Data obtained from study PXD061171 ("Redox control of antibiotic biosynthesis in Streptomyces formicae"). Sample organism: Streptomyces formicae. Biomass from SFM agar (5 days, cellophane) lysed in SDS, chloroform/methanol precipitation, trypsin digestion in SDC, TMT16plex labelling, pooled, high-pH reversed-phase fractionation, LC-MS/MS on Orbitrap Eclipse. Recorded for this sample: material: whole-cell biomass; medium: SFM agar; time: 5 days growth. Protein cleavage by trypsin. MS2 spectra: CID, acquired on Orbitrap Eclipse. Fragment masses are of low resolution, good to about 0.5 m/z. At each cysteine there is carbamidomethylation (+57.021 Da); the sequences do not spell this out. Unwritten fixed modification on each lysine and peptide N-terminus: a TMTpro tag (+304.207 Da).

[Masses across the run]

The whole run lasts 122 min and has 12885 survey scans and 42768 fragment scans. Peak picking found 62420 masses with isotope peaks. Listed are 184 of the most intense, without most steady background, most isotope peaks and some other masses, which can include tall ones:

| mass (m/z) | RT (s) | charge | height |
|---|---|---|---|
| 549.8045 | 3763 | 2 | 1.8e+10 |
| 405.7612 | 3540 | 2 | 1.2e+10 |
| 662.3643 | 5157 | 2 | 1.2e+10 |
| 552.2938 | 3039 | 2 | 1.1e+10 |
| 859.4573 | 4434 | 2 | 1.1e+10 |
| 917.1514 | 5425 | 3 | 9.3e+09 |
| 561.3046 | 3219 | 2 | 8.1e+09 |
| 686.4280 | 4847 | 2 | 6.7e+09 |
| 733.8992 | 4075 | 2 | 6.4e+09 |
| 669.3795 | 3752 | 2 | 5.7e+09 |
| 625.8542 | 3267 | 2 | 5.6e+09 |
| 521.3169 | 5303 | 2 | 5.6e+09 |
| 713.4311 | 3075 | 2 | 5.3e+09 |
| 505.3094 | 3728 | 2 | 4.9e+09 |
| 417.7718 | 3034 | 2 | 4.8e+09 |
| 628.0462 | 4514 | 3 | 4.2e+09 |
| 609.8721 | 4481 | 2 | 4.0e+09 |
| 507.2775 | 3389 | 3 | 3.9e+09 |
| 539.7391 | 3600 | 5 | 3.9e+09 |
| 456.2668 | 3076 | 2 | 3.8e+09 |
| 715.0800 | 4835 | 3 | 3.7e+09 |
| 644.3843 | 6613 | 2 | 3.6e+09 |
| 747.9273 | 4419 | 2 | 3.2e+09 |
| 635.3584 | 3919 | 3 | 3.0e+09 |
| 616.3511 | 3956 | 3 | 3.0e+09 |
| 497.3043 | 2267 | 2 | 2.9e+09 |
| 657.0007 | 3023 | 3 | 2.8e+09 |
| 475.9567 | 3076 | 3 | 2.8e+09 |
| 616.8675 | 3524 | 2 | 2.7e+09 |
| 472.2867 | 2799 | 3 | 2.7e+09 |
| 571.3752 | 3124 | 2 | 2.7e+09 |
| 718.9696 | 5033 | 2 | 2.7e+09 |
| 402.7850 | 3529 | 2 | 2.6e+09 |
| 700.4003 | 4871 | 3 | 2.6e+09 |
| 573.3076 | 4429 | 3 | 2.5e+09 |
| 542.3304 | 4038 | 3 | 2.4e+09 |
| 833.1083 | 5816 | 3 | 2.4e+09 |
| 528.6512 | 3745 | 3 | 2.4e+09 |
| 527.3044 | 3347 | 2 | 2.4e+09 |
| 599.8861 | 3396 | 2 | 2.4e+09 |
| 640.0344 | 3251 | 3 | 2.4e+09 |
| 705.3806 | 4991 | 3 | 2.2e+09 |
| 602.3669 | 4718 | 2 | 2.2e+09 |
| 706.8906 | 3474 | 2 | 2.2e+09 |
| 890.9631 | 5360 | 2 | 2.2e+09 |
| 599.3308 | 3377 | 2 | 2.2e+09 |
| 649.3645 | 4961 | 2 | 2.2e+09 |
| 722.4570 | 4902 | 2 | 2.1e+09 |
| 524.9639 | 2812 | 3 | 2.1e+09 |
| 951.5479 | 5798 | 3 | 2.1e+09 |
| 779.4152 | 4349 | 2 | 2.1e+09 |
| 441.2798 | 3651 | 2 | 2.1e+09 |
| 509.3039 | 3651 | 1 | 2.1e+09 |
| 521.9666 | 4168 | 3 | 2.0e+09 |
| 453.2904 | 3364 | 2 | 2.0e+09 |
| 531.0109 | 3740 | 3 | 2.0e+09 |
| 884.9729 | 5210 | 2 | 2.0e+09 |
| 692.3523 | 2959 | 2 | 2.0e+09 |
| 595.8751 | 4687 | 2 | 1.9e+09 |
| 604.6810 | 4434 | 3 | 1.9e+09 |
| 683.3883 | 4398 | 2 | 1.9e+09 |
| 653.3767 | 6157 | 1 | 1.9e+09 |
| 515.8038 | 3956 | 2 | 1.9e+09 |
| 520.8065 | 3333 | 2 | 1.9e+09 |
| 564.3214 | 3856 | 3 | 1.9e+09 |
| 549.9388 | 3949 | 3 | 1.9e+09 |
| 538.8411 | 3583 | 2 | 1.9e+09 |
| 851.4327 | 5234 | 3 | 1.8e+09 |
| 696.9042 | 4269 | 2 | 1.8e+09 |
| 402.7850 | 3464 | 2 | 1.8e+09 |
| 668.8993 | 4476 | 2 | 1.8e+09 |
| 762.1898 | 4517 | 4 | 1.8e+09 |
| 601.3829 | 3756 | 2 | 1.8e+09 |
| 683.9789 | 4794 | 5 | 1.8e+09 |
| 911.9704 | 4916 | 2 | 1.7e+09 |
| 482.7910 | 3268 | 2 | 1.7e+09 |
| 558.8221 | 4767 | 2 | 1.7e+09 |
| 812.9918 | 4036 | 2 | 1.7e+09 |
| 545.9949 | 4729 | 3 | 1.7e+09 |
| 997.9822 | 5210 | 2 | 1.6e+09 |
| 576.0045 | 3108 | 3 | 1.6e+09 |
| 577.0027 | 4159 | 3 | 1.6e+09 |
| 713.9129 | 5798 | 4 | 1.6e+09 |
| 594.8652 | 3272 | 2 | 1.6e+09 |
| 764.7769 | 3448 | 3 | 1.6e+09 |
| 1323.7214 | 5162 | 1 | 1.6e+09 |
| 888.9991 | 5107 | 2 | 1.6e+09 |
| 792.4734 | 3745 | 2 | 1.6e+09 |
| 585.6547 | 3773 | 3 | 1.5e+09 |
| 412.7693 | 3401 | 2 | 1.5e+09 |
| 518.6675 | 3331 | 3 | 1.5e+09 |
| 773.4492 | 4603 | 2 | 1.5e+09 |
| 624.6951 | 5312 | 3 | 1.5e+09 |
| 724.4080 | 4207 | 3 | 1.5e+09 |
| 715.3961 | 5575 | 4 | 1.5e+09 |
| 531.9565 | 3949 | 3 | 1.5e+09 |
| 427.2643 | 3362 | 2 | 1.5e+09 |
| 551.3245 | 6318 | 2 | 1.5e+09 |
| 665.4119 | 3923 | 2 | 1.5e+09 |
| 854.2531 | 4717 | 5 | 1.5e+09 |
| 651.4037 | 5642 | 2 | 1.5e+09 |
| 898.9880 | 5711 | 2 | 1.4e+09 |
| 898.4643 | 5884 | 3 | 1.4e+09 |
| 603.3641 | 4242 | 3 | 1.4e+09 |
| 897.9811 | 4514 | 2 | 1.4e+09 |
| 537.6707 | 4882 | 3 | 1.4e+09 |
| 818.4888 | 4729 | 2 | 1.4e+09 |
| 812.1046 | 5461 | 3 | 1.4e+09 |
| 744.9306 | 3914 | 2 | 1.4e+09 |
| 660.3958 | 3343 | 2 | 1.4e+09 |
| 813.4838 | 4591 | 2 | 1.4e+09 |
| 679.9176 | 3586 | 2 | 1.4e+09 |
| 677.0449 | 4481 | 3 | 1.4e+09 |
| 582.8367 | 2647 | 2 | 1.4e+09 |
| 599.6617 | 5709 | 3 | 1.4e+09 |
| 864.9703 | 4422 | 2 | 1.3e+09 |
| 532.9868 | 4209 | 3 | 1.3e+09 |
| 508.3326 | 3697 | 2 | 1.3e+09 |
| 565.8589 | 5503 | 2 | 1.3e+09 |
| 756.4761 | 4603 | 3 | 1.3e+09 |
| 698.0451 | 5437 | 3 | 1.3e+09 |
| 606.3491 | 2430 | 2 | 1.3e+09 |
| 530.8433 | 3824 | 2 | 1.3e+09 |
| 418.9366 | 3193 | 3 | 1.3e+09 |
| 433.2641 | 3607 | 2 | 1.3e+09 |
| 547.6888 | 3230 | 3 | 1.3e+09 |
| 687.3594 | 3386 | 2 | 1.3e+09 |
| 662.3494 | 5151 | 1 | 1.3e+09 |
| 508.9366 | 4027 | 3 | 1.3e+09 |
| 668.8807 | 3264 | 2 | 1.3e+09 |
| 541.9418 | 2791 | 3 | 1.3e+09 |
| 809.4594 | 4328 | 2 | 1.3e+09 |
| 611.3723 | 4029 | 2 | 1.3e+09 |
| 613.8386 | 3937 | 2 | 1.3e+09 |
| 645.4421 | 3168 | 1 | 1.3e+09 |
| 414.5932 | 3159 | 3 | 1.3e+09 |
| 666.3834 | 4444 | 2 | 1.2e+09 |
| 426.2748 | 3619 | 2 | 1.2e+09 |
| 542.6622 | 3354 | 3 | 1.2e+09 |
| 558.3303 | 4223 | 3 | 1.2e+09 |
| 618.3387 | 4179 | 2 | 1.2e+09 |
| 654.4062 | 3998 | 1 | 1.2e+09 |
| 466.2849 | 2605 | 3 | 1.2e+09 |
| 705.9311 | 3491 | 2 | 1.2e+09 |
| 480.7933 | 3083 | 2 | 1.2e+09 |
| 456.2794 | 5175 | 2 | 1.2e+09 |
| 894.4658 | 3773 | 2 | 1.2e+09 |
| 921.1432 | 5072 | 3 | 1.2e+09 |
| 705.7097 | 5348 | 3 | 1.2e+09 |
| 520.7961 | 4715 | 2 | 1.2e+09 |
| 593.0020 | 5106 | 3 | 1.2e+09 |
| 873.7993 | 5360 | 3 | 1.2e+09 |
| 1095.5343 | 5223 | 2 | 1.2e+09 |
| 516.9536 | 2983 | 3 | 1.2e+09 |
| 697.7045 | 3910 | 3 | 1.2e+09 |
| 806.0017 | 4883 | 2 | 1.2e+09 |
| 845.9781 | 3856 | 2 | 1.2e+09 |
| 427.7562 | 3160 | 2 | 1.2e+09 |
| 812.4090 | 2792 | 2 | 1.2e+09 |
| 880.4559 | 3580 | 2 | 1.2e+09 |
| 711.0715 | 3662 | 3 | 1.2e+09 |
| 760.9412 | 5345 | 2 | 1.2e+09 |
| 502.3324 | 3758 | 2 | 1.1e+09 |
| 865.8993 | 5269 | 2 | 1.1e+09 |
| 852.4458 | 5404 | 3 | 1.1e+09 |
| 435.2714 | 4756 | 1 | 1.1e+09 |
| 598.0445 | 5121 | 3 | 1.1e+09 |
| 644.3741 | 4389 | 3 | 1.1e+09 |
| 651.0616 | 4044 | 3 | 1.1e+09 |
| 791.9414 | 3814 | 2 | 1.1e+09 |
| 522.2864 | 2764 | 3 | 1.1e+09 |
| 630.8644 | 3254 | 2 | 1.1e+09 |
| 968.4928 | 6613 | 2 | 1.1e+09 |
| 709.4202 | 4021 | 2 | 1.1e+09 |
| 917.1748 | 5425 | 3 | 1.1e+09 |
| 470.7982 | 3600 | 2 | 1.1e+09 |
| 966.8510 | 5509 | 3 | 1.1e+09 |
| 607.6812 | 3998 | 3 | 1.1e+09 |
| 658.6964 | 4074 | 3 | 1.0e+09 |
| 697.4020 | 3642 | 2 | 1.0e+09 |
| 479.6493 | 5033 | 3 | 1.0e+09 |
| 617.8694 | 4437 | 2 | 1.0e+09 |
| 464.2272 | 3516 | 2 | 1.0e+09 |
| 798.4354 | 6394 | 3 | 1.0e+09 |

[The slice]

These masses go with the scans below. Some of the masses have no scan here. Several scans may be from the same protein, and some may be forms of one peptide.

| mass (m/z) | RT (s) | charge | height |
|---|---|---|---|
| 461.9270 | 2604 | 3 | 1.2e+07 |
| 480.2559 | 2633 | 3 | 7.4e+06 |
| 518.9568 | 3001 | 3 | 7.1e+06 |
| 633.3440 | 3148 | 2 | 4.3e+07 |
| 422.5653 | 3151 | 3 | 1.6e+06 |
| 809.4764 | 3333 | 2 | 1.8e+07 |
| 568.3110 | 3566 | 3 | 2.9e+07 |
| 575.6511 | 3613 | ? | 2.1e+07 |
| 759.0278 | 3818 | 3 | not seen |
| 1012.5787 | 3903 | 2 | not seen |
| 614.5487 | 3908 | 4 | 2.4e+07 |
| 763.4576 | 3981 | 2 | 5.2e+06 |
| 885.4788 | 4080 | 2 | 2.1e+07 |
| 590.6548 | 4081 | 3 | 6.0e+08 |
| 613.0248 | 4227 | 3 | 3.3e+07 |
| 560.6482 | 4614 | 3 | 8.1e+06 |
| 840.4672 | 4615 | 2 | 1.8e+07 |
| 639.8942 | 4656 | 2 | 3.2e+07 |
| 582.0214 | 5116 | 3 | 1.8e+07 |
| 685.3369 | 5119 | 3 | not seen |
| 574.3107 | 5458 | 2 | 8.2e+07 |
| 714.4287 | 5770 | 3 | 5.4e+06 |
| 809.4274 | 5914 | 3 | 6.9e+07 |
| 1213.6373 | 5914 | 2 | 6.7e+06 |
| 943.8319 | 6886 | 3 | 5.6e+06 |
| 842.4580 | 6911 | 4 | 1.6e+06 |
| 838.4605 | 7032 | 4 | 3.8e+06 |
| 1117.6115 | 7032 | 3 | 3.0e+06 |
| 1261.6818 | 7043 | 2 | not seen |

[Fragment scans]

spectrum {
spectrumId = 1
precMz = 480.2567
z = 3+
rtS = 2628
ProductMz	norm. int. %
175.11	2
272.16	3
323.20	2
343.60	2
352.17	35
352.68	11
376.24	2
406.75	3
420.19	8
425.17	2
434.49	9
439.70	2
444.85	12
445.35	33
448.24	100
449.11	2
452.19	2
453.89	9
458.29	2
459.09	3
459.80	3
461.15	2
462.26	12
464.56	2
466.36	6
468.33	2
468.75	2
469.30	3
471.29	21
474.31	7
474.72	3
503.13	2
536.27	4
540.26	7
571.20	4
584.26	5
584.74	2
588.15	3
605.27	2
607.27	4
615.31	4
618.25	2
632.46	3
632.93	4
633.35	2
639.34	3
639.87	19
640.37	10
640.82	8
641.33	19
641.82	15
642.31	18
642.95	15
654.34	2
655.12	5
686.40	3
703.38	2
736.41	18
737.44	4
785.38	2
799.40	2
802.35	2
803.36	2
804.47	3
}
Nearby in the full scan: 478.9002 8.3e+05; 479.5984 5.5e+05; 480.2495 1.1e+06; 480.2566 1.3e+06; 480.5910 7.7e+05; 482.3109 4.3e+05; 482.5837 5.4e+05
Proposed sequence: ACAEAGFRPR [confident]
Protein: Putative LysR-family transcriptional regulator (KY5_6980c, A0A291QKA0)
Fragment annotation:
- 272.16: y2
- 632.46: y5
- 703.38: y6
- 352.17: y6^2+
- 376.24: b1
- 536.27: b2
- 607.27: b3
- 736.41: b4
- 584.26: b8^2+
- 632.93: b9^2+
- 737.44: b4 M+1

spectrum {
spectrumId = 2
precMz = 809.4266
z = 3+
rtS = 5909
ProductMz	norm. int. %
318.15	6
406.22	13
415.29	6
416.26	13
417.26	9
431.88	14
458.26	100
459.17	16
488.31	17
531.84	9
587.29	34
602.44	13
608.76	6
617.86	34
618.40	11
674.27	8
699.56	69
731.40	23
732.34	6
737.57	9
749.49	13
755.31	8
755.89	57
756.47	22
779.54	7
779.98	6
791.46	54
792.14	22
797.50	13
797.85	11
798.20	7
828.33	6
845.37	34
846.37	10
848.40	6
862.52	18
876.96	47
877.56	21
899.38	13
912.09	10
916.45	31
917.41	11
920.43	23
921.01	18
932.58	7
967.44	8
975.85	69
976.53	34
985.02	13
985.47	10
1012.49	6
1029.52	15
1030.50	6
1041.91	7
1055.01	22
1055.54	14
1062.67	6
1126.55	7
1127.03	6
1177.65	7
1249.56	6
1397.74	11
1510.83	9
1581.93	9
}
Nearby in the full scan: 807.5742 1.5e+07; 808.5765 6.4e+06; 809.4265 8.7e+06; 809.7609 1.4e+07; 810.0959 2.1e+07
Proposed sequence: TPVFLLSDGYLANGSEPWR [confident]
Protein: 2-oxoacid:acceptor oxidoreductase subunit alpha (J4032_03500, A0ABY3WG69)
Fragment annotation:
- 458.26: y3
- 587.29: y4
- 674.27: y5
- 731.40: y6
- 845.37: y7
- 916.45: y8
- 1029.52: y9
- 1249.56: y11
- 406.22: b1
- 602.44: b3
- 749.49: b4
- 862.52: b5
- 431.88: b5^2+
- 488.31: b6^2+
- 1062.67: b7
- 531.84: b7^2+
- 1177.65: b8
- 617.86: b9^2+
- 1397.74: b10
- 699.56: b10^2+
- 1510.83: b11
- 755.89: b11^2+
- 1581.93: b12
- 791.46: b12^2+
- 848.40: b13^2+
- 876.96: b14^2+
- 920.43: b15^2+
- 985.02: b16^2+
- 1126.55: b18^2+
- 828.33: y7-NH3
- 899.38: y8-NH3
- 1012.49: y9-NH3
- 459.17: y3 M+1
- 732.34: y6 M+1
- 846.37: y7 M+1
- 917.41: y8 M+1
- 1030.50: y9 M+1

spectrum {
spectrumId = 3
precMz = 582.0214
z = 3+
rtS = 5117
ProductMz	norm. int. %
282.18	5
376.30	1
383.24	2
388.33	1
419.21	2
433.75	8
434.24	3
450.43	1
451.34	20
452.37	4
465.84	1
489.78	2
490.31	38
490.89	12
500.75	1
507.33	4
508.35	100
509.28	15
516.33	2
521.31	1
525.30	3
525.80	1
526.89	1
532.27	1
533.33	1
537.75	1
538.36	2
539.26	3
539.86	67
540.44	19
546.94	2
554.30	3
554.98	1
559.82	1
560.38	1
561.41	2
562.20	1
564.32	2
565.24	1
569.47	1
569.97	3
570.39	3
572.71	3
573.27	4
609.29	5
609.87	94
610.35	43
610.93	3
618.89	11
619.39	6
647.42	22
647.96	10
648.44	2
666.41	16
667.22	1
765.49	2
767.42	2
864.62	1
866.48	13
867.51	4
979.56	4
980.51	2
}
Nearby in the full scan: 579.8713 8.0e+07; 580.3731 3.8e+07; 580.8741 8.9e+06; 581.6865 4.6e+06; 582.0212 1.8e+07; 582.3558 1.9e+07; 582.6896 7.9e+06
Proposed sequence: AYDLVLVSAGK [confident]
Protein: Putative oxygenase subunit (KY5_5431, A0A291QFF6)
Fragment annotation:
- 451.34: y1
- 508.35: y2
- 666.41: y4
- 765.49: y5
- 383.24: y5^2+
- 539.26: b2
- 866.48: b5
- 433.75: b5^2+
- 979.56: b6
- 539.86: b7^2+
- 618.89: b9^2+
- 647.42: b10^2+
- 561.41: y3-H2O
- 609.87: b9-H2O^2+
- 490.31: b6^2+ or y2-H2O
- 452.37: y1 M+1
- 509.28: y2 M+1
- 667.22: y4 M+1
- 867.51: b5 M+1
- 980.51: b6 M+1

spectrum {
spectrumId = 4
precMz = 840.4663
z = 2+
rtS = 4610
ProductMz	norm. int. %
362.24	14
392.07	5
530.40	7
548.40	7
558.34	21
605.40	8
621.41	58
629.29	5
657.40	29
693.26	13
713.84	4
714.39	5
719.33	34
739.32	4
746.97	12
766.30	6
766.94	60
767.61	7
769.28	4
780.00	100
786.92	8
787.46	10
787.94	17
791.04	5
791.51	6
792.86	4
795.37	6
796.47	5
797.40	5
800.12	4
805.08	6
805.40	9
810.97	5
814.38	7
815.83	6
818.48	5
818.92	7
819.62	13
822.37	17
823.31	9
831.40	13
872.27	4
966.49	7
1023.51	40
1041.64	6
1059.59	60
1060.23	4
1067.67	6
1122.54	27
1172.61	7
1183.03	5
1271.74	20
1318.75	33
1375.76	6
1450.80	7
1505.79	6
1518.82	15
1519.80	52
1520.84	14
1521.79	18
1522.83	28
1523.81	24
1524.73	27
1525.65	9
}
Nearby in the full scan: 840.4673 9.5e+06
Proposed sequence: GPVVGETDLVFSR [confident]
Protein: Methyltransferase FkbM domain-containing protein (KY5_4302, A0A291QBZ5)
Fragment annotation:
- 621.41: y5
- 966.49: y8
- 1023.51: y9
- 1122.54: y10
- 1318.75: y12
- 362.24: b1
- 558.34: b3
- 657.40: b4
- 714.39: b5
- 1059.59: b8
- 1172.61: b9
- 1271.74: b10
- 1505.79: b12
- 1041.64: b8-H2O
- 530.40: a3
- 831.40: precursor-H2O^2+

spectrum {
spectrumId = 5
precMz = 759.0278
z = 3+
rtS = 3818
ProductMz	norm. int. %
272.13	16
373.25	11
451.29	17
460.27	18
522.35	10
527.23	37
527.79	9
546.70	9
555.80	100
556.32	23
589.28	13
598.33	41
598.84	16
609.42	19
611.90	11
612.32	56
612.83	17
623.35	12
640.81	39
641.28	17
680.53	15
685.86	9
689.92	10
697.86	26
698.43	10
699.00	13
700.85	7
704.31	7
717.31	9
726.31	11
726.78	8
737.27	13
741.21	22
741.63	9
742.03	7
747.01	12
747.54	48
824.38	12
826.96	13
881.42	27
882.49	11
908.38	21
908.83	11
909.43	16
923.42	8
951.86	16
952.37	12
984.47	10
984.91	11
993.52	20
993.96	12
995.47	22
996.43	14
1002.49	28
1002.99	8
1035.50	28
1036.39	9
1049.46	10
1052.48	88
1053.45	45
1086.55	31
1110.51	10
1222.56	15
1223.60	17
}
Proposed sequence: HFDSFDGIGNGSNYSTPR [confident]
Protein: D-alanyl-D-alanine carboxypeptidase (KY5_4136c, A0A291QCF1)
Fragment annotation:
- 272.13: y2
- 373.25: y3
- 460.27: y4
- 623.35: y5
- 737.27: y6
- 824.38: y7
- 881.42: y8
- 995.47: y9
- 1052.48: y10
- 1222.56: y12
- 611.90: y12^2+
- 589.28: b2
- 704.31: b3
- 1110.51: b7
- 555.80: b7^2+
- 1223.60: b8
- 640.81: b9^2+
- 697.86: b10^2+
- 726.31: b11^2+
- 826.96: b13^2+
- 951.86: b15^2+
- 1002.49: b16^2+
- 717.31: b11-H2O^2+
- 993.52: b16-H2O^2+
- 527.23: y10^2+ or b6^2+
- 908.38: b14^2+ or y17-H2O^2+
- 1035.50: b6-H2O or y10-NH3
- 882.49: y8 M+1
- 996.43: y9 M+1

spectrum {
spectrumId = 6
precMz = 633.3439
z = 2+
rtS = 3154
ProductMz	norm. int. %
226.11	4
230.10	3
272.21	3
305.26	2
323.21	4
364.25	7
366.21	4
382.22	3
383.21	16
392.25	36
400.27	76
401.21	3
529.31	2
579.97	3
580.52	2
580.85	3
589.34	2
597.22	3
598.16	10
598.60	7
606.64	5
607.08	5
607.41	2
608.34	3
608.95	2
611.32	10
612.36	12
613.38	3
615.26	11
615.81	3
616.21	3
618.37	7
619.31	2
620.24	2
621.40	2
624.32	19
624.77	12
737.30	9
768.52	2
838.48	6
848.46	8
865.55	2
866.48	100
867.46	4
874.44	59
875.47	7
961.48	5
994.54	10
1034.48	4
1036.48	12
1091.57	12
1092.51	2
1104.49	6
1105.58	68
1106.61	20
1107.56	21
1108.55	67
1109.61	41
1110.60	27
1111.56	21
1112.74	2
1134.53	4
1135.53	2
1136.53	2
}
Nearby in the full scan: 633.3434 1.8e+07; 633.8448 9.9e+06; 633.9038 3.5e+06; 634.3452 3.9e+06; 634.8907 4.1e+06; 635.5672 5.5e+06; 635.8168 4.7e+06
Proposed sequence: SPFTEPQR [probable]
Protein: Putative oxygenase subunit (KY5_5431, A0A291QFF6)
Fragment annotation:
- 400.27: y3
- 529.31: y4
- 874.44: y7
- 392.25: b1
- 737.30: b4
- 866.48: b5
- 1091.57: b7
- 382.22: y3-H2O
- 383.21: y3-NH3
- 612.36: y5-H2O
- 618.37: b3-H2O
- 848.46: b5-H2O
- 364.25: a1
- 608.34: a3
- 838.48: a5
- 624.32: precursor-H2O^2+
- 401.21: y3 M+1
- 867.46: b5 M+1
- 875.47: y7 M+1
- 1092.51: b7 M+1

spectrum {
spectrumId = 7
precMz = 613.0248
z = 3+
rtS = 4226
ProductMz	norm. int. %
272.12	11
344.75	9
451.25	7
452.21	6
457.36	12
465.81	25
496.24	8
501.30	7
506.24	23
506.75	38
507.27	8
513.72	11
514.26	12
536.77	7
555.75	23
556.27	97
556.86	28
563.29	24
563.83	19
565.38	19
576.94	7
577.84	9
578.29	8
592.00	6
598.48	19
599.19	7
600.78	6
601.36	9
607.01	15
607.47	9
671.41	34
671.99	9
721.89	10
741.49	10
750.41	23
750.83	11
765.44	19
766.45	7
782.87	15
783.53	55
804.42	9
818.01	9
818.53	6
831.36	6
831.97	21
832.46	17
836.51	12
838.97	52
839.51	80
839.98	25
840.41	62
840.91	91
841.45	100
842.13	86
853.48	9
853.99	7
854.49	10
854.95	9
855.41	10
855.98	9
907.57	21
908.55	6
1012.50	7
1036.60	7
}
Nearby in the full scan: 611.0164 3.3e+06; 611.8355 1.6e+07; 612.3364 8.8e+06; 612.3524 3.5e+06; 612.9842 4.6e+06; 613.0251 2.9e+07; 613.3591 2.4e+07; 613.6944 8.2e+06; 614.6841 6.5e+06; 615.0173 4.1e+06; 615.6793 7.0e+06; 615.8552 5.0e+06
Proposed sequence: INRLEAAGVITGYR [confident]
Protein: Lrp/AsnC family transcriptional regulator (J4032_03200, A0ABY3WLC4)
Fragment annotation:
- 496.24: y4
- 765.44: y7
- 836.51: y8
- 907.57: y9
- 1036.60: y10
- 344.75: b3^2+
- 465.81: b5^2+
- 501.30: b6^2+
- 536.77: b7^2+
- 565.38: b8^2+
- 671.41: b10^2+
- 721.89: b11^2+
- 750.41: b12^2+
- 831.97: b13^2+
- 818.53: y8-H2O
- 514.26: b2-H2O
- 783.53: b4-H2O
- 556.27: b8-H2O^2+
- 741.49: b12-H2O^2+
- 766.45: y7 M+1
- 908.55: y9 M+1

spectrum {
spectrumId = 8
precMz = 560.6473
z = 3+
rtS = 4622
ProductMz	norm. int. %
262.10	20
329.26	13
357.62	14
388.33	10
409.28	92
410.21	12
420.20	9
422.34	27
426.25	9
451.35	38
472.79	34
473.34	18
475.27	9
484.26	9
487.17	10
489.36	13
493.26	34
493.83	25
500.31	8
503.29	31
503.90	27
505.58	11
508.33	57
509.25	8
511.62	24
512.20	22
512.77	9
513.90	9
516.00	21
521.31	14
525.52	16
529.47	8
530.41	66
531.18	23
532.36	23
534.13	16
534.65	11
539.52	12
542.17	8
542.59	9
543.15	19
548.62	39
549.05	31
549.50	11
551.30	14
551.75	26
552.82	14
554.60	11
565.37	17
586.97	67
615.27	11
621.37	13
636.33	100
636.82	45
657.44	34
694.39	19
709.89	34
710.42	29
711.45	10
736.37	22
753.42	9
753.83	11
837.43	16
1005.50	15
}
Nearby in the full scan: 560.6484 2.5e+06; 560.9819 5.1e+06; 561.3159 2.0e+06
Proposed sequence: GPVVGETDLVFSR [confident]
Protein: Methyltransferase FkbM domain-containing protein (KY5_4302, A0A291QBZ5)
Fragment annotation:
- 262.10: y2
- 409.28: y3
- 508.33: y4
- 621.37: y5
- 736.37: y6
- 837.43: y7
- 512.20: y9^2+
- 657.44: b4
- 422.34: b6^2+
- 472.79: b7^2+
- 586.97: b9^2+
- 636.33: b10^2+
- 709.89: b11^2+
- 753.42: b12^2+
- 530.41: a3 or b8^2+
- 410.21: y3 M+1
- 509.25: y4 M+1

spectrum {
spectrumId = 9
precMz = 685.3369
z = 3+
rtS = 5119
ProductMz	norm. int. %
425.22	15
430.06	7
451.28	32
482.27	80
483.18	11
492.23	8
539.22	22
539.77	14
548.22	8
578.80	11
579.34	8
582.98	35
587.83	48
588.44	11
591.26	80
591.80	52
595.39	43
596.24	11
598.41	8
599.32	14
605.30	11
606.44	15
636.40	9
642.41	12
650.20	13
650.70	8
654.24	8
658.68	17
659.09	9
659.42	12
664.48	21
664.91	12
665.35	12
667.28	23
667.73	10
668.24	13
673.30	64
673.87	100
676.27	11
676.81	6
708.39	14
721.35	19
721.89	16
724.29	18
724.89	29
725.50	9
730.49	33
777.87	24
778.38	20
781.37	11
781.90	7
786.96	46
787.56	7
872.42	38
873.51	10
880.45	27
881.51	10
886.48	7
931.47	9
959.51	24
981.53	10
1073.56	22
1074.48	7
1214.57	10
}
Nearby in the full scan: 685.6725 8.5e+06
Proposed sequence: YMSWSNTN[+0.9840]GLLGSYR [probable]
Protein: D-alanyl-D-alanine carboxypeptidase (KY5_4136c, A0A291QCF1)
Fragment annotation:
- 425.22: y3
- 482.27: y4
- 595.39: y5
- 708.39: y6
- 880.45: y8
- 981.53: y9
- 548.22: y10^2+
- 591.80: y11^2+
- 599.32: b2
- 872.42: b4
- 959.51: b5
- 1073.56: b6
- 587.83: b7^2+
- 673.87: b9^2+
- 730.49: b10^2+
- 786.96: b11^2+
- 582.98: y11-H2O^2+
- 578.80: b7-H2O^2+
- 636.40: b8-H2O^2+
- 664.91: b9-H2O^2+
- 721.35: b10-H2O^2+
- 777.87: b11-H2O^2+
- 931.47: a5 or b14-H2O^2+
- 483.18: y4 M+1
- 596.24: y5 M+1
- 873.51: b4 M+1
- 881.51: y8 M+1
- 1074.48: b6 M+1

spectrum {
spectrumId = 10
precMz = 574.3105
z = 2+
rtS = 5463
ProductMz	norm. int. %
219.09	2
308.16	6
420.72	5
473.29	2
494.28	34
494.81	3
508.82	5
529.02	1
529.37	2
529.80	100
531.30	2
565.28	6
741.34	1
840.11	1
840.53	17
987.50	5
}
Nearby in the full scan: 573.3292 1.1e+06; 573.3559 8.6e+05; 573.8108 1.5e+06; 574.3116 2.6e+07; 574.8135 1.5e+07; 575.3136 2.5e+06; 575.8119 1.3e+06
Proposed sequence: YCLVFAA [probable]
Protein: D-alanyl-D-alanine carboxypeptidase (KY5_4136c, A0A291QCF1)
Fragment annotation:
- 308.16: y3
- 741.34: b3
- 840.53: b4
- 987.50: b5
- 565.28: precursor-H2O^2+

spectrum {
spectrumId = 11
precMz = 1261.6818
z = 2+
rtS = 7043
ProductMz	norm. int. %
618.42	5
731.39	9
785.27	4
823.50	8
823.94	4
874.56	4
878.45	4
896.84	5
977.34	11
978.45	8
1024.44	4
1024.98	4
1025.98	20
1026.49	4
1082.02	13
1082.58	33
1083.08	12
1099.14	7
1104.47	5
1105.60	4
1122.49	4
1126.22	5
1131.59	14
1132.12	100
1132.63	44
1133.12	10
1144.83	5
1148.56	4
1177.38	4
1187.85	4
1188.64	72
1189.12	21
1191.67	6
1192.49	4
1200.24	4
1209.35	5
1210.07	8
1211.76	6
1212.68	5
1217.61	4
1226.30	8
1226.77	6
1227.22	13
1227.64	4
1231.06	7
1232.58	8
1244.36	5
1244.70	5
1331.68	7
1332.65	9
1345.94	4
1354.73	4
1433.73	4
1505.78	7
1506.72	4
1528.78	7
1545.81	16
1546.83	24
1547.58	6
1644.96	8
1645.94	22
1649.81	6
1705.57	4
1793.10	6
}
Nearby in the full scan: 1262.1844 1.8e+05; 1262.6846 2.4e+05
Proposed sequence: AGDAAALTEQVTIVFEELVIE [probable]
Protein: Phage tail protein (KY5_5460c, A0A291QFY7)
Fragment annotation:
- 731.39: y6
- 878.45: y7
- 977.34: y8
- 1191.67: y10
- 874.56: b7
- 1104.47: b9
- 1232.58: b10
- 1331.68: b11
- 1545.81: b13
- 1644.96: b14
- 1528.78: b13-NH3
- 978.45: y8 M+1
- 1105.60: b9 M+1
- 1192.49: y10 M+1

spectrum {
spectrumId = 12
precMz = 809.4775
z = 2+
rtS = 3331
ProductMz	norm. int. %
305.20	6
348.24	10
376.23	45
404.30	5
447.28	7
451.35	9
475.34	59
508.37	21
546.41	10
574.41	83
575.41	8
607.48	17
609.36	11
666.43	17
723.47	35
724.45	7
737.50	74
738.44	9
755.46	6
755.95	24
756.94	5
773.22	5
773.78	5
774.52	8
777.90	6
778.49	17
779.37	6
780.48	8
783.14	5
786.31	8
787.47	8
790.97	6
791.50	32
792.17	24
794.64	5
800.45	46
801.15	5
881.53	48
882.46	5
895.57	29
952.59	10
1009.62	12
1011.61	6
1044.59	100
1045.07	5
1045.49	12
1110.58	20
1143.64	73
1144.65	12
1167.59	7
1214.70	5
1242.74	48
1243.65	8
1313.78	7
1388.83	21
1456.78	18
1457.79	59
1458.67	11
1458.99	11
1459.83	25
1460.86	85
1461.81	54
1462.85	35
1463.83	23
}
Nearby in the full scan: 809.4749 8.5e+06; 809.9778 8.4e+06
Proposed sequence: AVVYASGGTGK [confident]
Protein: Succinate dehydrogenase flavoprotein subunit (KY5_4959c, A0A291QEP0)
Fragment annotation:
- 451.35: y1
- 508.37: y2
- 609.36: y3
- 666.43: y4
- 723.47: y5
- 881.53: y7
- 1044.59: y8
- 1143.64: y9
- 1242.74: y10
- 376.23: b1
- 475.34: b2
- 574.41: b3
- 737.50: b4
- 895.57: b6
- 952.59: b7
- 1009.62: b8
- 1110.58: b9
- 1167.59: b10
- 348.24: a1
- 447.28: a2
- 546.41: a3
- 780.48: a5
- 800.45: precursor-H2O^2+
- 575.41: b3 M+1
- 724.45: y5 M+1
- 738.44: b4 M+1
- 882.46: y7 M+1
- 1144.65: y9 M+1
- 1243.65: y10 M+1

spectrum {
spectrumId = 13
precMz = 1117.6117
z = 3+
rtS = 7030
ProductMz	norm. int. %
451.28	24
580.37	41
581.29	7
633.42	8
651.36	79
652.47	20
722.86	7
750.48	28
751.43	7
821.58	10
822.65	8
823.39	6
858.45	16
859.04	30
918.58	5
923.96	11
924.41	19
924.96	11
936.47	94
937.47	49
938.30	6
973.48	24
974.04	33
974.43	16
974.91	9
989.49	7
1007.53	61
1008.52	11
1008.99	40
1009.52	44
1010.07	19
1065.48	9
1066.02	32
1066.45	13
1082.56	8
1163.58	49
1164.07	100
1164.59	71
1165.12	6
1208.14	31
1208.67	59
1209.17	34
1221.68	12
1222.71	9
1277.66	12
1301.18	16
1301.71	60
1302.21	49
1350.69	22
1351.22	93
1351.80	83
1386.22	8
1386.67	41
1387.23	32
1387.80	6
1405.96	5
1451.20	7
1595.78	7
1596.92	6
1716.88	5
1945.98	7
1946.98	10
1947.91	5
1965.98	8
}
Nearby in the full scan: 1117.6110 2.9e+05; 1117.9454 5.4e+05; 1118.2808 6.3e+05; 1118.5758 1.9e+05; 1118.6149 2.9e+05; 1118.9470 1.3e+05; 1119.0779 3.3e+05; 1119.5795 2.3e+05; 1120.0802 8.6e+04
Proposed sequence: SDVCAVPAAGIVAEAMVALTLADAVAEK [probable]
Protein: Chorismate synthase (aroC, A0A291Q388)
Fragment annotation:
- 451.28: y1
- 580.37: y2
- 651.36: y3
- 750.48: y4
- 821.58: y5
- 1007.53: y7
- 1221.68: y9
- 1405.96: y11
- 722.86: b12^2+
- 823.39: b14^2+
- 858.45: b15^2+
- 924.41: b16^2+
- 1945.98: b17
- 973.48: b17^2+
- 1009.52: b18^2+
- 1066.02: b19^2+
- 1301.18: b24^2+
- 1350.69: b25^2+
- 1386.67: b26^2+
- 1451.20: b27^2+
- 633.42: y3-H2O
- 989.49: y7-H2O
- 1163.58: b21-H2O^2+
- 936.47: y6 or b6
- 1208.14: y22^2+ or b22^2+
- 581.29: y2 M+1
- 652.47: y3 M+1
- 751.43: y4 M+1
- 1008.52: y7 M+1
- 1222.71: y9 M+1
- 1946.98: b17 M+1

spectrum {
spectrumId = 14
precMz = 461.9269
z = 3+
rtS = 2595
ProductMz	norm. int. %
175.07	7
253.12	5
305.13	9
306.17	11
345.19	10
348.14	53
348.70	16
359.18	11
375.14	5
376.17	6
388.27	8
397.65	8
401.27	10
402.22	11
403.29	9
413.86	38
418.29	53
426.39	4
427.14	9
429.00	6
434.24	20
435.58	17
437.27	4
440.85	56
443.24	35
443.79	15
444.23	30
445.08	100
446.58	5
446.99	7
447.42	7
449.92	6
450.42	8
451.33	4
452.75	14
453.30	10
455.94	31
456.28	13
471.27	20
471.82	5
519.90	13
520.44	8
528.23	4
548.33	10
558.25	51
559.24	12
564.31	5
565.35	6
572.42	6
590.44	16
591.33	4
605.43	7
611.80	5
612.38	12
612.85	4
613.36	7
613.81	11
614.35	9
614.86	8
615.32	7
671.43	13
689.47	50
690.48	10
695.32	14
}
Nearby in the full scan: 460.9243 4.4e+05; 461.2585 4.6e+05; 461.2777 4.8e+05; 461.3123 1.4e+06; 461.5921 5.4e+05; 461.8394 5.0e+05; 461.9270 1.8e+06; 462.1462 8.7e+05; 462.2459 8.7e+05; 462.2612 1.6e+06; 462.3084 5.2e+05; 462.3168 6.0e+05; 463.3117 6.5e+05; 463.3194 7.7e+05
Proposed sequence: ALTVHDGGPGR [confident]
Protein: Bifunctional protein: zinc-containing alcohol dehydrogenase, quinone oxidoreductase (NADPH:quinone reductase), Similar to arginate lyase (KY5_7318, A0A291QLE4)
Fragment annotation:
- 175.07: y1
- 443.24: y5
- 558.25: y6
- 695.32: y7
- 348.14: y7^2+
- 397.65: y8^2+
- 376.17: b1
- 590.44: b3
- 689.47: b4
- 413.86: b5^2+
- 605.43: b10^2+
- 572.42: b3-H2O
- 671.43: b4-H2O
- 471.27: b6^2+ or b2-H2O
- 455.94: precursor-H2O^3+
- 559.24: y6 M+1
- 591.33: b3 M+1
- 690.48: b4 M+1

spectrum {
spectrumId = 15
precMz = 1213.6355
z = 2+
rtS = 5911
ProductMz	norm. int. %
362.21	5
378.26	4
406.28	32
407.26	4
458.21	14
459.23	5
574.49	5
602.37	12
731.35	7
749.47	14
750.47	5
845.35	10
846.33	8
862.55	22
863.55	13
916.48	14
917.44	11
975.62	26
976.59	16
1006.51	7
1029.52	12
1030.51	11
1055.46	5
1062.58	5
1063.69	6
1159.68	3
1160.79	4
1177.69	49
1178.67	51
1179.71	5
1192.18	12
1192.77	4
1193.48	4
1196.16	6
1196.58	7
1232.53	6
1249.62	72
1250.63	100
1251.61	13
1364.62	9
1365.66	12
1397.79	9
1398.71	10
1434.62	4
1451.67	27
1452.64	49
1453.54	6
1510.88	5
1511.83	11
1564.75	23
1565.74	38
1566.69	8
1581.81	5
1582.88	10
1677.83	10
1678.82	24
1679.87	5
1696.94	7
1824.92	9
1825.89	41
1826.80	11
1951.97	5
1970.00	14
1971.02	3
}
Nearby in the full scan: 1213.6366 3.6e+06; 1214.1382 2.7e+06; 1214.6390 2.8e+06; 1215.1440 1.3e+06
The same neutral mass as scan 2, at another charge and at about the same time. Recurring here: that scan's b11, b12, y3, y6, y7, y8, y9 and y11.
Proposed sequence: TPVFLLSDGYLANGSEPWR [confident]
Protein: 2-oxoacid:acceptor oxidoreductase subunit alpha (J4032_03500, A0ABY3WG69)
Fragment annotation:
- 458.21: y3
- 731.35: y6
- 845.35: y7
- 916.48: y8
- 1029.52: y9
- 1192.77: y10
- 1249.62: y11
- 1364.62: y12
- 1451.67: y13
- 1564.75: y14
- 1677.83: y15
- 1824.92: y16
- 406.28: b1
- 602.37: b3
- 749.47: b4
- 862.55: b5
- 975.62: b6
- 1062.58: b7
- 1177.69: b8
- 1397.79: b10
- 1510.88: b11
- 1581.81: b12
- 1232.53: y11-NH3
- 1434.62: y13-NH3
- 1159.68: b8-H2O
- 1678.82: b13-NH3
- 1951.97: b16-NH3
- 378.26: a1
- 574.49: a3
- 407.26: b1 M+1
- 459.23: y3 M+1
- 750.47: b4 M+1
- 863.55: b5 M+1
- 976.59: b6 M+1
- 1398.71: b10 M+1
- 1679.87: b13-NH3 M+1

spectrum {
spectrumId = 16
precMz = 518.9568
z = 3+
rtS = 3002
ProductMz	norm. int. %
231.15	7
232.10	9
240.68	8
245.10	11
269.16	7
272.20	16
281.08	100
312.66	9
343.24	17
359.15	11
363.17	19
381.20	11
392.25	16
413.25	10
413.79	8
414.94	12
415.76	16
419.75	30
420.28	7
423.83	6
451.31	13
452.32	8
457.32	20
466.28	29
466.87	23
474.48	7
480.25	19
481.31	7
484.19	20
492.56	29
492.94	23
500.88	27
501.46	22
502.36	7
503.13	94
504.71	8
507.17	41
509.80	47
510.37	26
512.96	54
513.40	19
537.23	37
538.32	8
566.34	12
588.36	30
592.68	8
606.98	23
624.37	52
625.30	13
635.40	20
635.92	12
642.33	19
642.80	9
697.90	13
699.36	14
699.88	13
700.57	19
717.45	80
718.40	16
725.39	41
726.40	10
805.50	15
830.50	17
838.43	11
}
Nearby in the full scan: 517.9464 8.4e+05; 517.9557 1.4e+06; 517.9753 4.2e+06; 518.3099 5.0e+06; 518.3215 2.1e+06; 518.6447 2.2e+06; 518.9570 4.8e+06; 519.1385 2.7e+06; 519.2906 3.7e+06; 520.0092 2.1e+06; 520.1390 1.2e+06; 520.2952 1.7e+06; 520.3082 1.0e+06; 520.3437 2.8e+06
Proposed sequence: SPVELTSGHAPR [confident]
Protein: Putative ABC transporter integral membrane protein (KY5_0390, A0A291Q1M7)
Fragment annotation:
- 272.20: y2
- 343.24: y3
- 480.25: y4
- 240.68: y4^2+
- 537.23: y5
- 269.16: y5^2+
- 624.37: y6
- 312.66: y6^2+
- 725.39: y7
- 363.17: y7^2+
- 838.43: y8
- 419.75: y8^2+
- 484.19: y9^2+
- 392.25: b1
- 588.36: b3
- 717.45: b4
- 830.50: b5
- 466.28: b6^2+
- 509.80: b7^2+
- 606.98: b9^2+
- 642.33: b10^2+
- 699.36: b4-H2O
- 512.96: precursor-H2O^3+
- 481.31: y4 M+1
- 625.30: y6 M+1
- 718.40: b4 M+1
- 726.40: y7 M+1

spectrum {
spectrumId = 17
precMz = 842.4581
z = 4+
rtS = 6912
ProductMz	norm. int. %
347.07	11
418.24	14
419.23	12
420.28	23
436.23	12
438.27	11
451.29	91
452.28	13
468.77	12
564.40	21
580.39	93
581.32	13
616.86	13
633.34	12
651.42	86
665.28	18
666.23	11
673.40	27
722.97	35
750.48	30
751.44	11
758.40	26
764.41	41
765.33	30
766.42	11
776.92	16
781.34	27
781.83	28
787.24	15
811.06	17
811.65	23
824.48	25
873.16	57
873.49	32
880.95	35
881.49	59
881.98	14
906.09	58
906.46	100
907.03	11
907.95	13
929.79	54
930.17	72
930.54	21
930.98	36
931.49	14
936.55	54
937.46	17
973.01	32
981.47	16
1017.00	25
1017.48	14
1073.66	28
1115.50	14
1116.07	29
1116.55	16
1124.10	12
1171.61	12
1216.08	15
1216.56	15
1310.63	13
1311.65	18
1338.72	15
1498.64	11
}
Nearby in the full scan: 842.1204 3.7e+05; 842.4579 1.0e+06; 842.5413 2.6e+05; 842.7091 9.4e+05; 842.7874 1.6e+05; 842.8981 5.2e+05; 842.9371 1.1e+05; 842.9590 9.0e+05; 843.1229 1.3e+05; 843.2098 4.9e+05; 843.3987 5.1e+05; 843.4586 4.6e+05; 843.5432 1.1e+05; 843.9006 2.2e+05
Relative to scan 13, this peptide measures about 15.99 Da heavier. Shared peaks include scan 13's b12^2+, y1, y2, y3 and y4. Moved by the same mass, divided by the ion's charge: that scan's b17^2+ to 981.47, b19^2+ to 1073.66.
Proposed sequence: SDVCAVPAAGIVAEAM[+15.9949]VALTLADAVAEK [probable]
Protein: Chorismate synthase (aroC, A0A291Q388)
Fragment annotation:
- 451.29: y1
- 580.39: y2
- 651.42: y3
- 750.48: y4
- 936.55: y6
- 722.97: b12^2+
- 981.47: b17^2+
- 1017.00: b18^2+
- 1073.66: b19^2+
- 1124.10: b20^2+
- 1171.61: b21-H2O^2+
- 468.77: y6^2+ or b6^2+
- 1216.08: b22^2+ or y22^2+
- 452.28: y1 M+1
- 581.32: y2 M+1
- 751.44: y4 M+1
- 937.46: y6 M+1

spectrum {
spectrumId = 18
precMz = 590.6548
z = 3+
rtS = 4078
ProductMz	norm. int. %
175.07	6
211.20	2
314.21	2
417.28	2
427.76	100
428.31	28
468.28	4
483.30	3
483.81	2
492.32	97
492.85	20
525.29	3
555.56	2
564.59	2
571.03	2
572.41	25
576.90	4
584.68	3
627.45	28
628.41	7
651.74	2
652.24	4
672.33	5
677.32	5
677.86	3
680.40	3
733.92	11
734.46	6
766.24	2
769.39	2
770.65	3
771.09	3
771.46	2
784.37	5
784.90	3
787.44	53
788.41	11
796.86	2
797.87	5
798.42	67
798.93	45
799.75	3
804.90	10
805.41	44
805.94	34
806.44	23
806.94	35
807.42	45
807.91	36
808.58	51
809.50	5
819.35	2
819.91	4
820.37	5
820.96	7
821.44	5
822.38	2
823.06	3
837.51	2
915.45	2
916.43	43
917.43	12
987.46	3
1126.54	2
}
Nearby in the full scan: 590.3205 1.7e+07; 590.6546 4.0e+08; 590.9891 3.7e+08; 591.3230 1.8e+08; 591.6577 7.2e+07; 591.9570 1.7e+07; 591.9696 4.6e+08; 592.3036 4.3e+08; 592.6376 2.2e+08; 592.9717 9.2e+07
Proposed sequence: YGFDEARPILER [confident]
Protein: Chorismate synthase (aroC, A0A291Q388)
Fragment annotation:
- 175.07: y1
- 417.28: y3
- 627.45: y5
- 427.76: y7^2+
- 492.32: y8^2+
- 468.28: b1
- 525.29: b2
- 672.33: b3
- 787.44: b4
- 916.43: b5
- 987.46: b6
- 572.41: b7^2+
- 677.32: b9^2+
- 733.92: b10^2+
- 798.42: b11^2+
- 837.51: y7-NH3
- 628.41: y5 M+1
- 788.41: b4 M+1
- 917.43: b5 M+1

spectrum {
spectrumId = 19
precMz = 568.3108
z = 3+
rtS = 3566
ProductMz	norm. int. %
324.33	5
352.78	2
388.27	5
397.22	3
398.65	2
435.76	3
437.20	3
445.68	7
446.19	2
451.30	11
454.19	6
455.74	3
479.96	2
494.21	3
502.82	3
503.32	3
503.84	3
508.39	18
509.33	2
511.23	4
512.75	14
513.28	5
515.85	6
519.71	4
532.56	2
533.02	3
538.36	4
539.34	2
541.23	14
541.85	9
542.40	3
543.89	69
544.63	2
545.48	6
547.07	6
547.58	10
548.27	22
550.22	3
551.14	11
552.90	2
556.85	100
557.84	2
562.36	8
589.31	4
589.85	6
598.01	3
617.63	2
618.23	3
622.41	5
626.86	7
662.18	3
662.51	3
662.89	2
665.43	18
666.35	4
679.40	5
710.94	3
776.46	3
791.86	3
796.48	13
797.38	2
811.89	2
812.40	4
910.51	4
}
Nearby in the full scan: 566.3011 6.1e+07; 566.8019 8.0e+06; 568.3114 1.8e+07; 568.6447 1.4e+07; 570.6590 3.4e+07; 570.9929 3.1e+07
Proposed sequence: GGFVMNNGNGK [confident]
Protein: D-alanyl-D-alanine carboxypeptidase (KY5_4136c, A0A291QCF1)
Fragment annotation:
- 451.30: y1
- 508.39: y2
- 622.41: y3
- 679.40: y4
- 397.22: y5^2+
- 665.43: b4
- 796.48: b5
- 910.51: b6
- 512.75: b7^2+
- 541.23: b8^2+
- 548.27: b3-H2O
- 538.36: a3
- 509.33: y2 M+1
- 666.35: b4 M+1
- 797.38: b5 M+1

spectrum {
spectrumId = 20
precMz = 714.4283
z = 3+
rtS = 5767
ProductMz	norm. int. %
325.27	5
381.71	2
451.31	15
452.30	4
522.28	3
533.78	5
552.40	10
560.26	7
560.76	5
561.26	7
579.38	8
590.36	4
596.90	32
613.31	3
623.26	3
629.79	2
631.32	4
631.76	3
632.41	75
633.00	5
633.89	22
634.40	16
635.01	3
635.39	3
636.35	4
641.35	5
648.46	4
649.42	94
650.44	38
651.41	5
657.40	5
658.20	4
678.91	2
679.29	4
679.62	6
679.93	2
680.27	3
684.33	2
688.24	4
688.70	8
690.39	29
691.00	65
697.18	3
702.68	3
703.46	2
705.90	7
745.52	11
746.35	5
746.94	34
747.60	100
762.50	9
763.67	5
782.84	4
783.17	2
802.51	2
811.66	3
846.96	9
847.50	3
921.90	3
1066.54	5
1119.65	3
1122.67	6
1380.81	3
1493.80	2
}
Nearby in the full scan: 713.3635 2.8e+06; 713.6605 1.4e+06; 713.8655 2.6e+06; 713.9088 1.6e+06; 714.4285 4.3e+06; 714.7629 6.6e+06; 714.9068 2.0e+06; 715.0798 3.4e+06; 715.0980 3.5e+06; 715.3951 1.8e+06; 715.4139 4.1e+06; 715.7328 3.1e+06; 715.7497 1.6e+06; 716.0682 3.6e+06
Proposed sequence: VELVTTDGFLLPTK [confident]
Protein: Pantothenate kinase (coaA, A0A291QDS0)
Fragment annotation:
- 451.31: y1
- 552.40: y2
- 649.42: y3
- 325.27: y3^2+
- 762.50: y4
- 648.46: y9^2+
- 745.52: b4
- 1119.65: b8
- 633.89: b9^2+
- 746.94: b11^2+
- 632.41: y3-NH3
- 452.30: y1 M+1
- 650.44: y3 M+1
- 746.35: b4 M+1
- 763.67: y4 M+1

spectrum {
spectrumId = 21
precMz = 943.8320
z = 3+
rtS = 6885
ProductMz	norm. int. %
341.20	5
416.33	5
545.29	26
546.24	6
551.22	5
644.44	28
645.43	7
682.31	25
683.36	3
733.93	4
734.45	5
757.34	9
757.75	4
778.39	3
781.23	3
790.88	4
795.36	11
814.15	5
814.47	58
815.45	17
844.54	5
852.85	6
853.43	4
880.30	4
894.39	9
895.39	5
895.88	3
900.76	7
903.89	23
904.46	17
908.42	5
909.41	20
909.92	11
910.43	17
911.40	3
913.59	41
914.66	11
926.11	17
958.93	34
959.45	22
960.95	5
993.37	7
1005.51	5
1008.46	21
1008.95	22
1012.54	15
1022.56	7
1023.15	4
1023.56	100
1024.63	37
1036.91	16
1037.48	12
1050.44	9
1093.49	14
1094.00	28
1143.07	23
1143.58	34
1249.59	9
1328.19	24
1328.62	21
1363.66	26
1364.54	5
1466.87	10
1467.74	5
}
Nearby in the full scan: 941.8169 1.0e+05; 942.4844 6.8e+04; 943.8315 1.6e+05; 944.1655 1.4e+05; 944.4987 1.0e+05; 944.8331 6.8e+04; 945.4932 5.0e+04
Proposed sequence: N[+0.9840]DFVELPENPEDLVVGLVEQLR [probable]
Protein: Succinate dehydrogenase flavoprotein subunit (KY5_4959c, A0A291QEP0)
Fragment annotation:
- 416.33: y3
- 545.29: y4
- 644.44: y5
- 757.34: y6
- 814.47: y7
- 913.59: y8
- 1012.54: y9
- 1466.87: y13
- 733.93: y13^2+
- 790.88: y14^2+
- 903.89: y16^2+
- 682.31: b3
- 1023.56: b6
- 1249.59: b8
- 1363.66: b9
- 795.36: b11^2+
- 852.85: b12^2+
- 909.41: b13^2+
- 958.93: b14^2+
- 1008.95: b15^2+
- 1036.91: b16^2+
- 1094.00: b17^2+
- 1143.58: b18^2+
- 1328.19: b21^2+
- 1005.51: b6-H2O
- 546.24: y4 M+1
- 645.43: y5 M+1
- 683.36: b3 M+1
- 815.45: y7 M+1
- 914.66: y8 M+1
- 1024.63: b6 M+1
- 1364.54: b9 M+1
- 1467.74: y13 M+1

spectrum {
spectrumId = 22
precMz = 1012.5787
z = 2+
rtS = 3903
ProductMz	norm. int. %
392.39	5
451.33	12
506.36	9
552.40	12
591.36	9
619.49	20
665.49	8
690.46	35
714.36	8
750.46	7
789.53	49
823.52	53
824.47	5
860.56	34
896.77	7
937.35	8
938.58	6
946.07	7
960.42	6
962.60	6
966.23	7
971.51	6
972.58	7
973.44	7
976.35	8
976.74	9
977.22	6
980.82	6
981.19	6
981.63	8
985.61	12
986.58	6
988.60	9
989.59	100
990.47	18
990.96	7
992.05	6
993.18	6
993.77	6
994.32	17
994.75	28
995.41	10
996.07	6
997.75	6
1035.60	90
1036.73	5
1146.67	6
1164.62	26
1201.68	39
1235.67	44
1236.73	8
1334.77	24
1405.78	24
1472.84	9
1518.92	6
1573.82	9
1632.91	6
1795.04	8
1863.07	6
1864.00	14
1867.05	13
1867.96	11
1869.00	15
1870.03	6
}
Proposed sequence: SNIAVAEPDGTLTK [confident]
Protein: 1-phosphofructokinase (KY5_3405c, A0A291QAB2)
Fragment annotation:
- 451.33: y1
- 552.40: y2
- 665.49: y3
- 823.52: y5
- 938.58: y6
- 1035.60: y7
- 1164.62: y8
- 1235.67: y9
- 1334.77: y10
- 1405.78: y11
- 1518.92: y12
- 1632.91: y13
- 392.39: b1
- 506.36: b2
- 619.49: b3
- 690.46: b4
- 789.53: b5
- 860.56: b6
- 989.59: b7
- 1201.68: b9
- 1472.84: b12
- 1573.82: b13
- 1146.67: y8-H2O
- 971.51: b7-H2O
- 972.58: b7-NH3
- 591.36: a3
- 824.47: y5 M+1
- 990.47: b7 M+1
- 1036.73: y7 M+1
- 1236.73: y9 M+1

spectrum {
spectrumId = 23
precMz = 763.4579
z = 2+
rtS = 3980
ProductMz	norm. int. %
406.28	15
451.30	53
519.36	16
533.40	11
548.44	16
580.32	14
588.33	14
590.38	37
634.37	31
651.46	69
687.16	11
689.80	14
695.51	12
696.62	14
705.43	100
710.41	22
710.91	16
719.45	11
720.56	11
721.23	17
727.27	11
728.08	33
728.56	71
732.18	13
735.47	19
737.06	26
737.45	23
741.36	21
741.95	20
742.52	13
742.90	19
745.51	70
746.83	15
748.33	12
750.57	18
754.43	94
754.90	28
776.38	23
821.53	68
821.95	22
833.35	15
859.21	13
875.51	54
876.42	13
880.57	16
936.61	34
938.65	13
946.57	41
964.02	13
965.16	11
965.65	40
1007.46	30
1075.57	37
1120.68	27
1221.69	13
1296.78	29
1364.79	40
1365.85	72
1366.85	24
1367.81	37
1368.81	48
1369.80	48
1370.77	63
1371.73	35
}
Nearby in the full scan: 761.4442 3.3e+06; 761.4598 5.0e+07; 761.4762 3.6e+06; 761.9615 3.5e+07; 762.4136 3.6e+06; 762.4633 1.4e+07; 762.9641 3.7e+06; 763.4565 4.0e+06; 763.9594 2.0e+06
Compared with scan 13, the neutral mass is about 1824.91 Da lighter. Recurring here: that scan's y1, y2, y3, y4, y5 and y7.
Proposed sequence: TLADAVAEK [confident]
Protein: Chorismate synthase (aroC, A0A291Q388)
Fragment annotation:
- 451.30: y1
- 580.32: y2
- 651.46: y3
- 750.57: y4
- 821.53: y5
- 936.61: y6
- 1007.46: y7
- 1120.68: y8
- 406.28: b1
- 519.36: b2
- 590.38: b3
- 705.43: b4
- 776.38: b5
- 875.51: b6
- 946.57: b7
- 1075.57: b8
- 754.43: precursor-H2O^2+
- 876.42: b6 M+1

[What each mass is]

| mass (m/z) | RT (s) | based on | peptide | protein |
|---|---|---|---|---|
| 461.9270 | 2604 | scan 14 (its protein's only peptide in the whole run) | ALTVHDGGPGR | Bifunctional protein: zinc-containing alcohol dehydrogenase, quinone oxidoreductase (NADPH:quinone reductase), Similar to arginate lyase (A0A291QLE4) (rests on one peptide) |
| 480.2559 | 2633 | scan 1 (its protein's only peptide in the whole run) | ACAEAGFRPR | Putative LysR-family transcriptional regulator (A0A291QKA0) (rests on one peptide) |
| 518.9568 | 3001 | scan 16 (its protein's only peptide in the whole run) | SPVELTSGHAPR | Putative ABC transporter integral membrane protein (A0A291Q1M7) (rests on one peptide) |
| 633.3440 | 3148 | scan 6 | SPFTEPQR | Putative oxygenase subunit (A0A291QFF6) |
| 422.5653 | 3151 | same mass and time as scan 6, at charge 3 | SPFTEPQR | Putative oxygenase subunit (A0A291QFF6) |
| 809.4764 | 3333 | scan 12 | AVVYASGGTGK | Succinate dehydrogenase flavoprotein subunit (A0A291QEP0) |
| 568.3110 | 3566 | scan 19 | GGFVMNNGNGK | D-alanyl-D-alanine carboxypeptidase (A0A291QCF1) |
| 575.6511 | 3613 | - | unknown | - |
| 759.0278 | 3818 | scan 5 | HFDSFDGIGNGSNYSTPR | D-alanyl-D-alanine carboxypeptidase (A0A291QCF1) |
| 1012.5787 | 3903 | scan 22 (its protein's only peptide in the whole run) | SNIAVAEPDGTLTK | 1-phosphofructokinase (A0A291QAB2) (rests on one peptide) |
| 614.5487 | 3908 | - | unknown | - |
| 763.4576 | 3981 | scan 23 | TLADAVAEK | aroC |
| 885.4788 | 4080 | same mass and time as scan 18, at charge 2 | YGFDEARPILER | aroC |
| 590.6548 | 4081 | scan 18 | YGFDEARPILER | aroC |
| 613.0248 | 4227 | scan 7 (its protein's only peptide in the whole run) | INRLEAAGVITGYR | Lrp/AsnC family transcriptional regulator (A0ABY3WLC4) (rests on one peptide) |
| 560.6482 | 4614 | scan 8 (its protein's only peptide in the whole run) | GPVVGETDLVFSR | Methyltransferase FkbM domain-containing protein (A0A291QBZ5) (rests on one peptide) |
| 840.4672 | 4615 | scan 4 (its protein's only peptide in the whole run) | GPVVGETDLVFSR | Methyltransferase FkbM domain-containing protein (A0A291QBZ5) (rests on one peptide) |
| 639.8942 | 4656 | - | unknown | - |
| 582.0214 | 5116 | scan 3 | AYDLVLVSAGK | Putative oxygenase subunit (A0A291QFF6) |
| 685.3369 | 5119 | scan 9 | YMSWSNTN[+0.9840]GLLGSYR | D-alanyl-D-alanine carboxypeptidase (A0A291QCF1) |
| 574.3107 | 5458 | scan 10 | YCLVFAA | D-alanyl-D-alanine carboxypeptidase (A0A291QCF1) |
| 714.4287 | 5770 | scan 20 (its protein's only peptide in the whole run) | VELVTTDGFLLPTK | coaA (rests on one peptide) |
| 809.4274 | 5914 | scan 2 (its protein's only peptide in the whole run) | TPVFLLSDGYLANGSEPWR | 2-oxoacid:acceptor oxidoreductase subunit alpha (A0ABY3WG69) (rests on one peptide) |
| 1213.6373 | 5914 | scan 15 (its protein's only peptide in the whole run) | TPVFLLSDGYLANGSEPWR | 2-oxoacid:acceptor oxidoreductase subunit alpha (A0ABY3WG69) (rests on one peptide) |
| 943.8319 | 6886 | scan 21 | N[+0.9840]DFVELPENPEDLVVGLVEQLR | Succinate dehydrogenase flavoprotein subunit (A0A291QEP0) |
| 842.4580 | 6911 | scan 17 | SDVCAVPAAGIVAEAM[+15.9949]VALTLADAVAEK | aroC |
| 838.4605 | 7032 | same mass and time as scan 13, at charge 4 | SDVCAVPAAGIVAEAMVALTLADAVAEK | aroC |
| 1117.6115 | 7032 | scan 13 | SDVCAVPAAGIVAEAMVALTLADAVAEK | aroC |
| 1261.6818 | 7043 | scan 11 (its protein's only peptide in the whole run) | AGDAAALTEQVTIVFEELVIE | Phage tail protein (A0A291QFY7) (rests on one peptide) |

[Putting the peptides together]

- Scans 3 and 6: 2 peptides of Putative oxygenase subunit (KY5_5431, A0A291QFF6). These scans cover residues 137-147 and 161-168 of its 412 residues.
- Scans 5, 9, 10 and 19: 4 peptides of D-alanyl-D-alanine carboxypeptidase (KY5_4136c, A0A291QCF1). These scans cover residues 45-55, 173-190, 227-241 and 256-262 of its 297 residues.
- Scans 12 and 21: 2 peptides of Succinate dehydrogenase flavoprotein subunit (KY5_4959c, A0A291QEP0). These scans cover residues 197-207 and 421-442 of its 584 residues.
- Scans 13, 17, 18 and 23: 3 peptides of Chorismate synthase (aroC, A0A291Q388). These scans cover residues 129-140 and 347-374 of its 397 residues.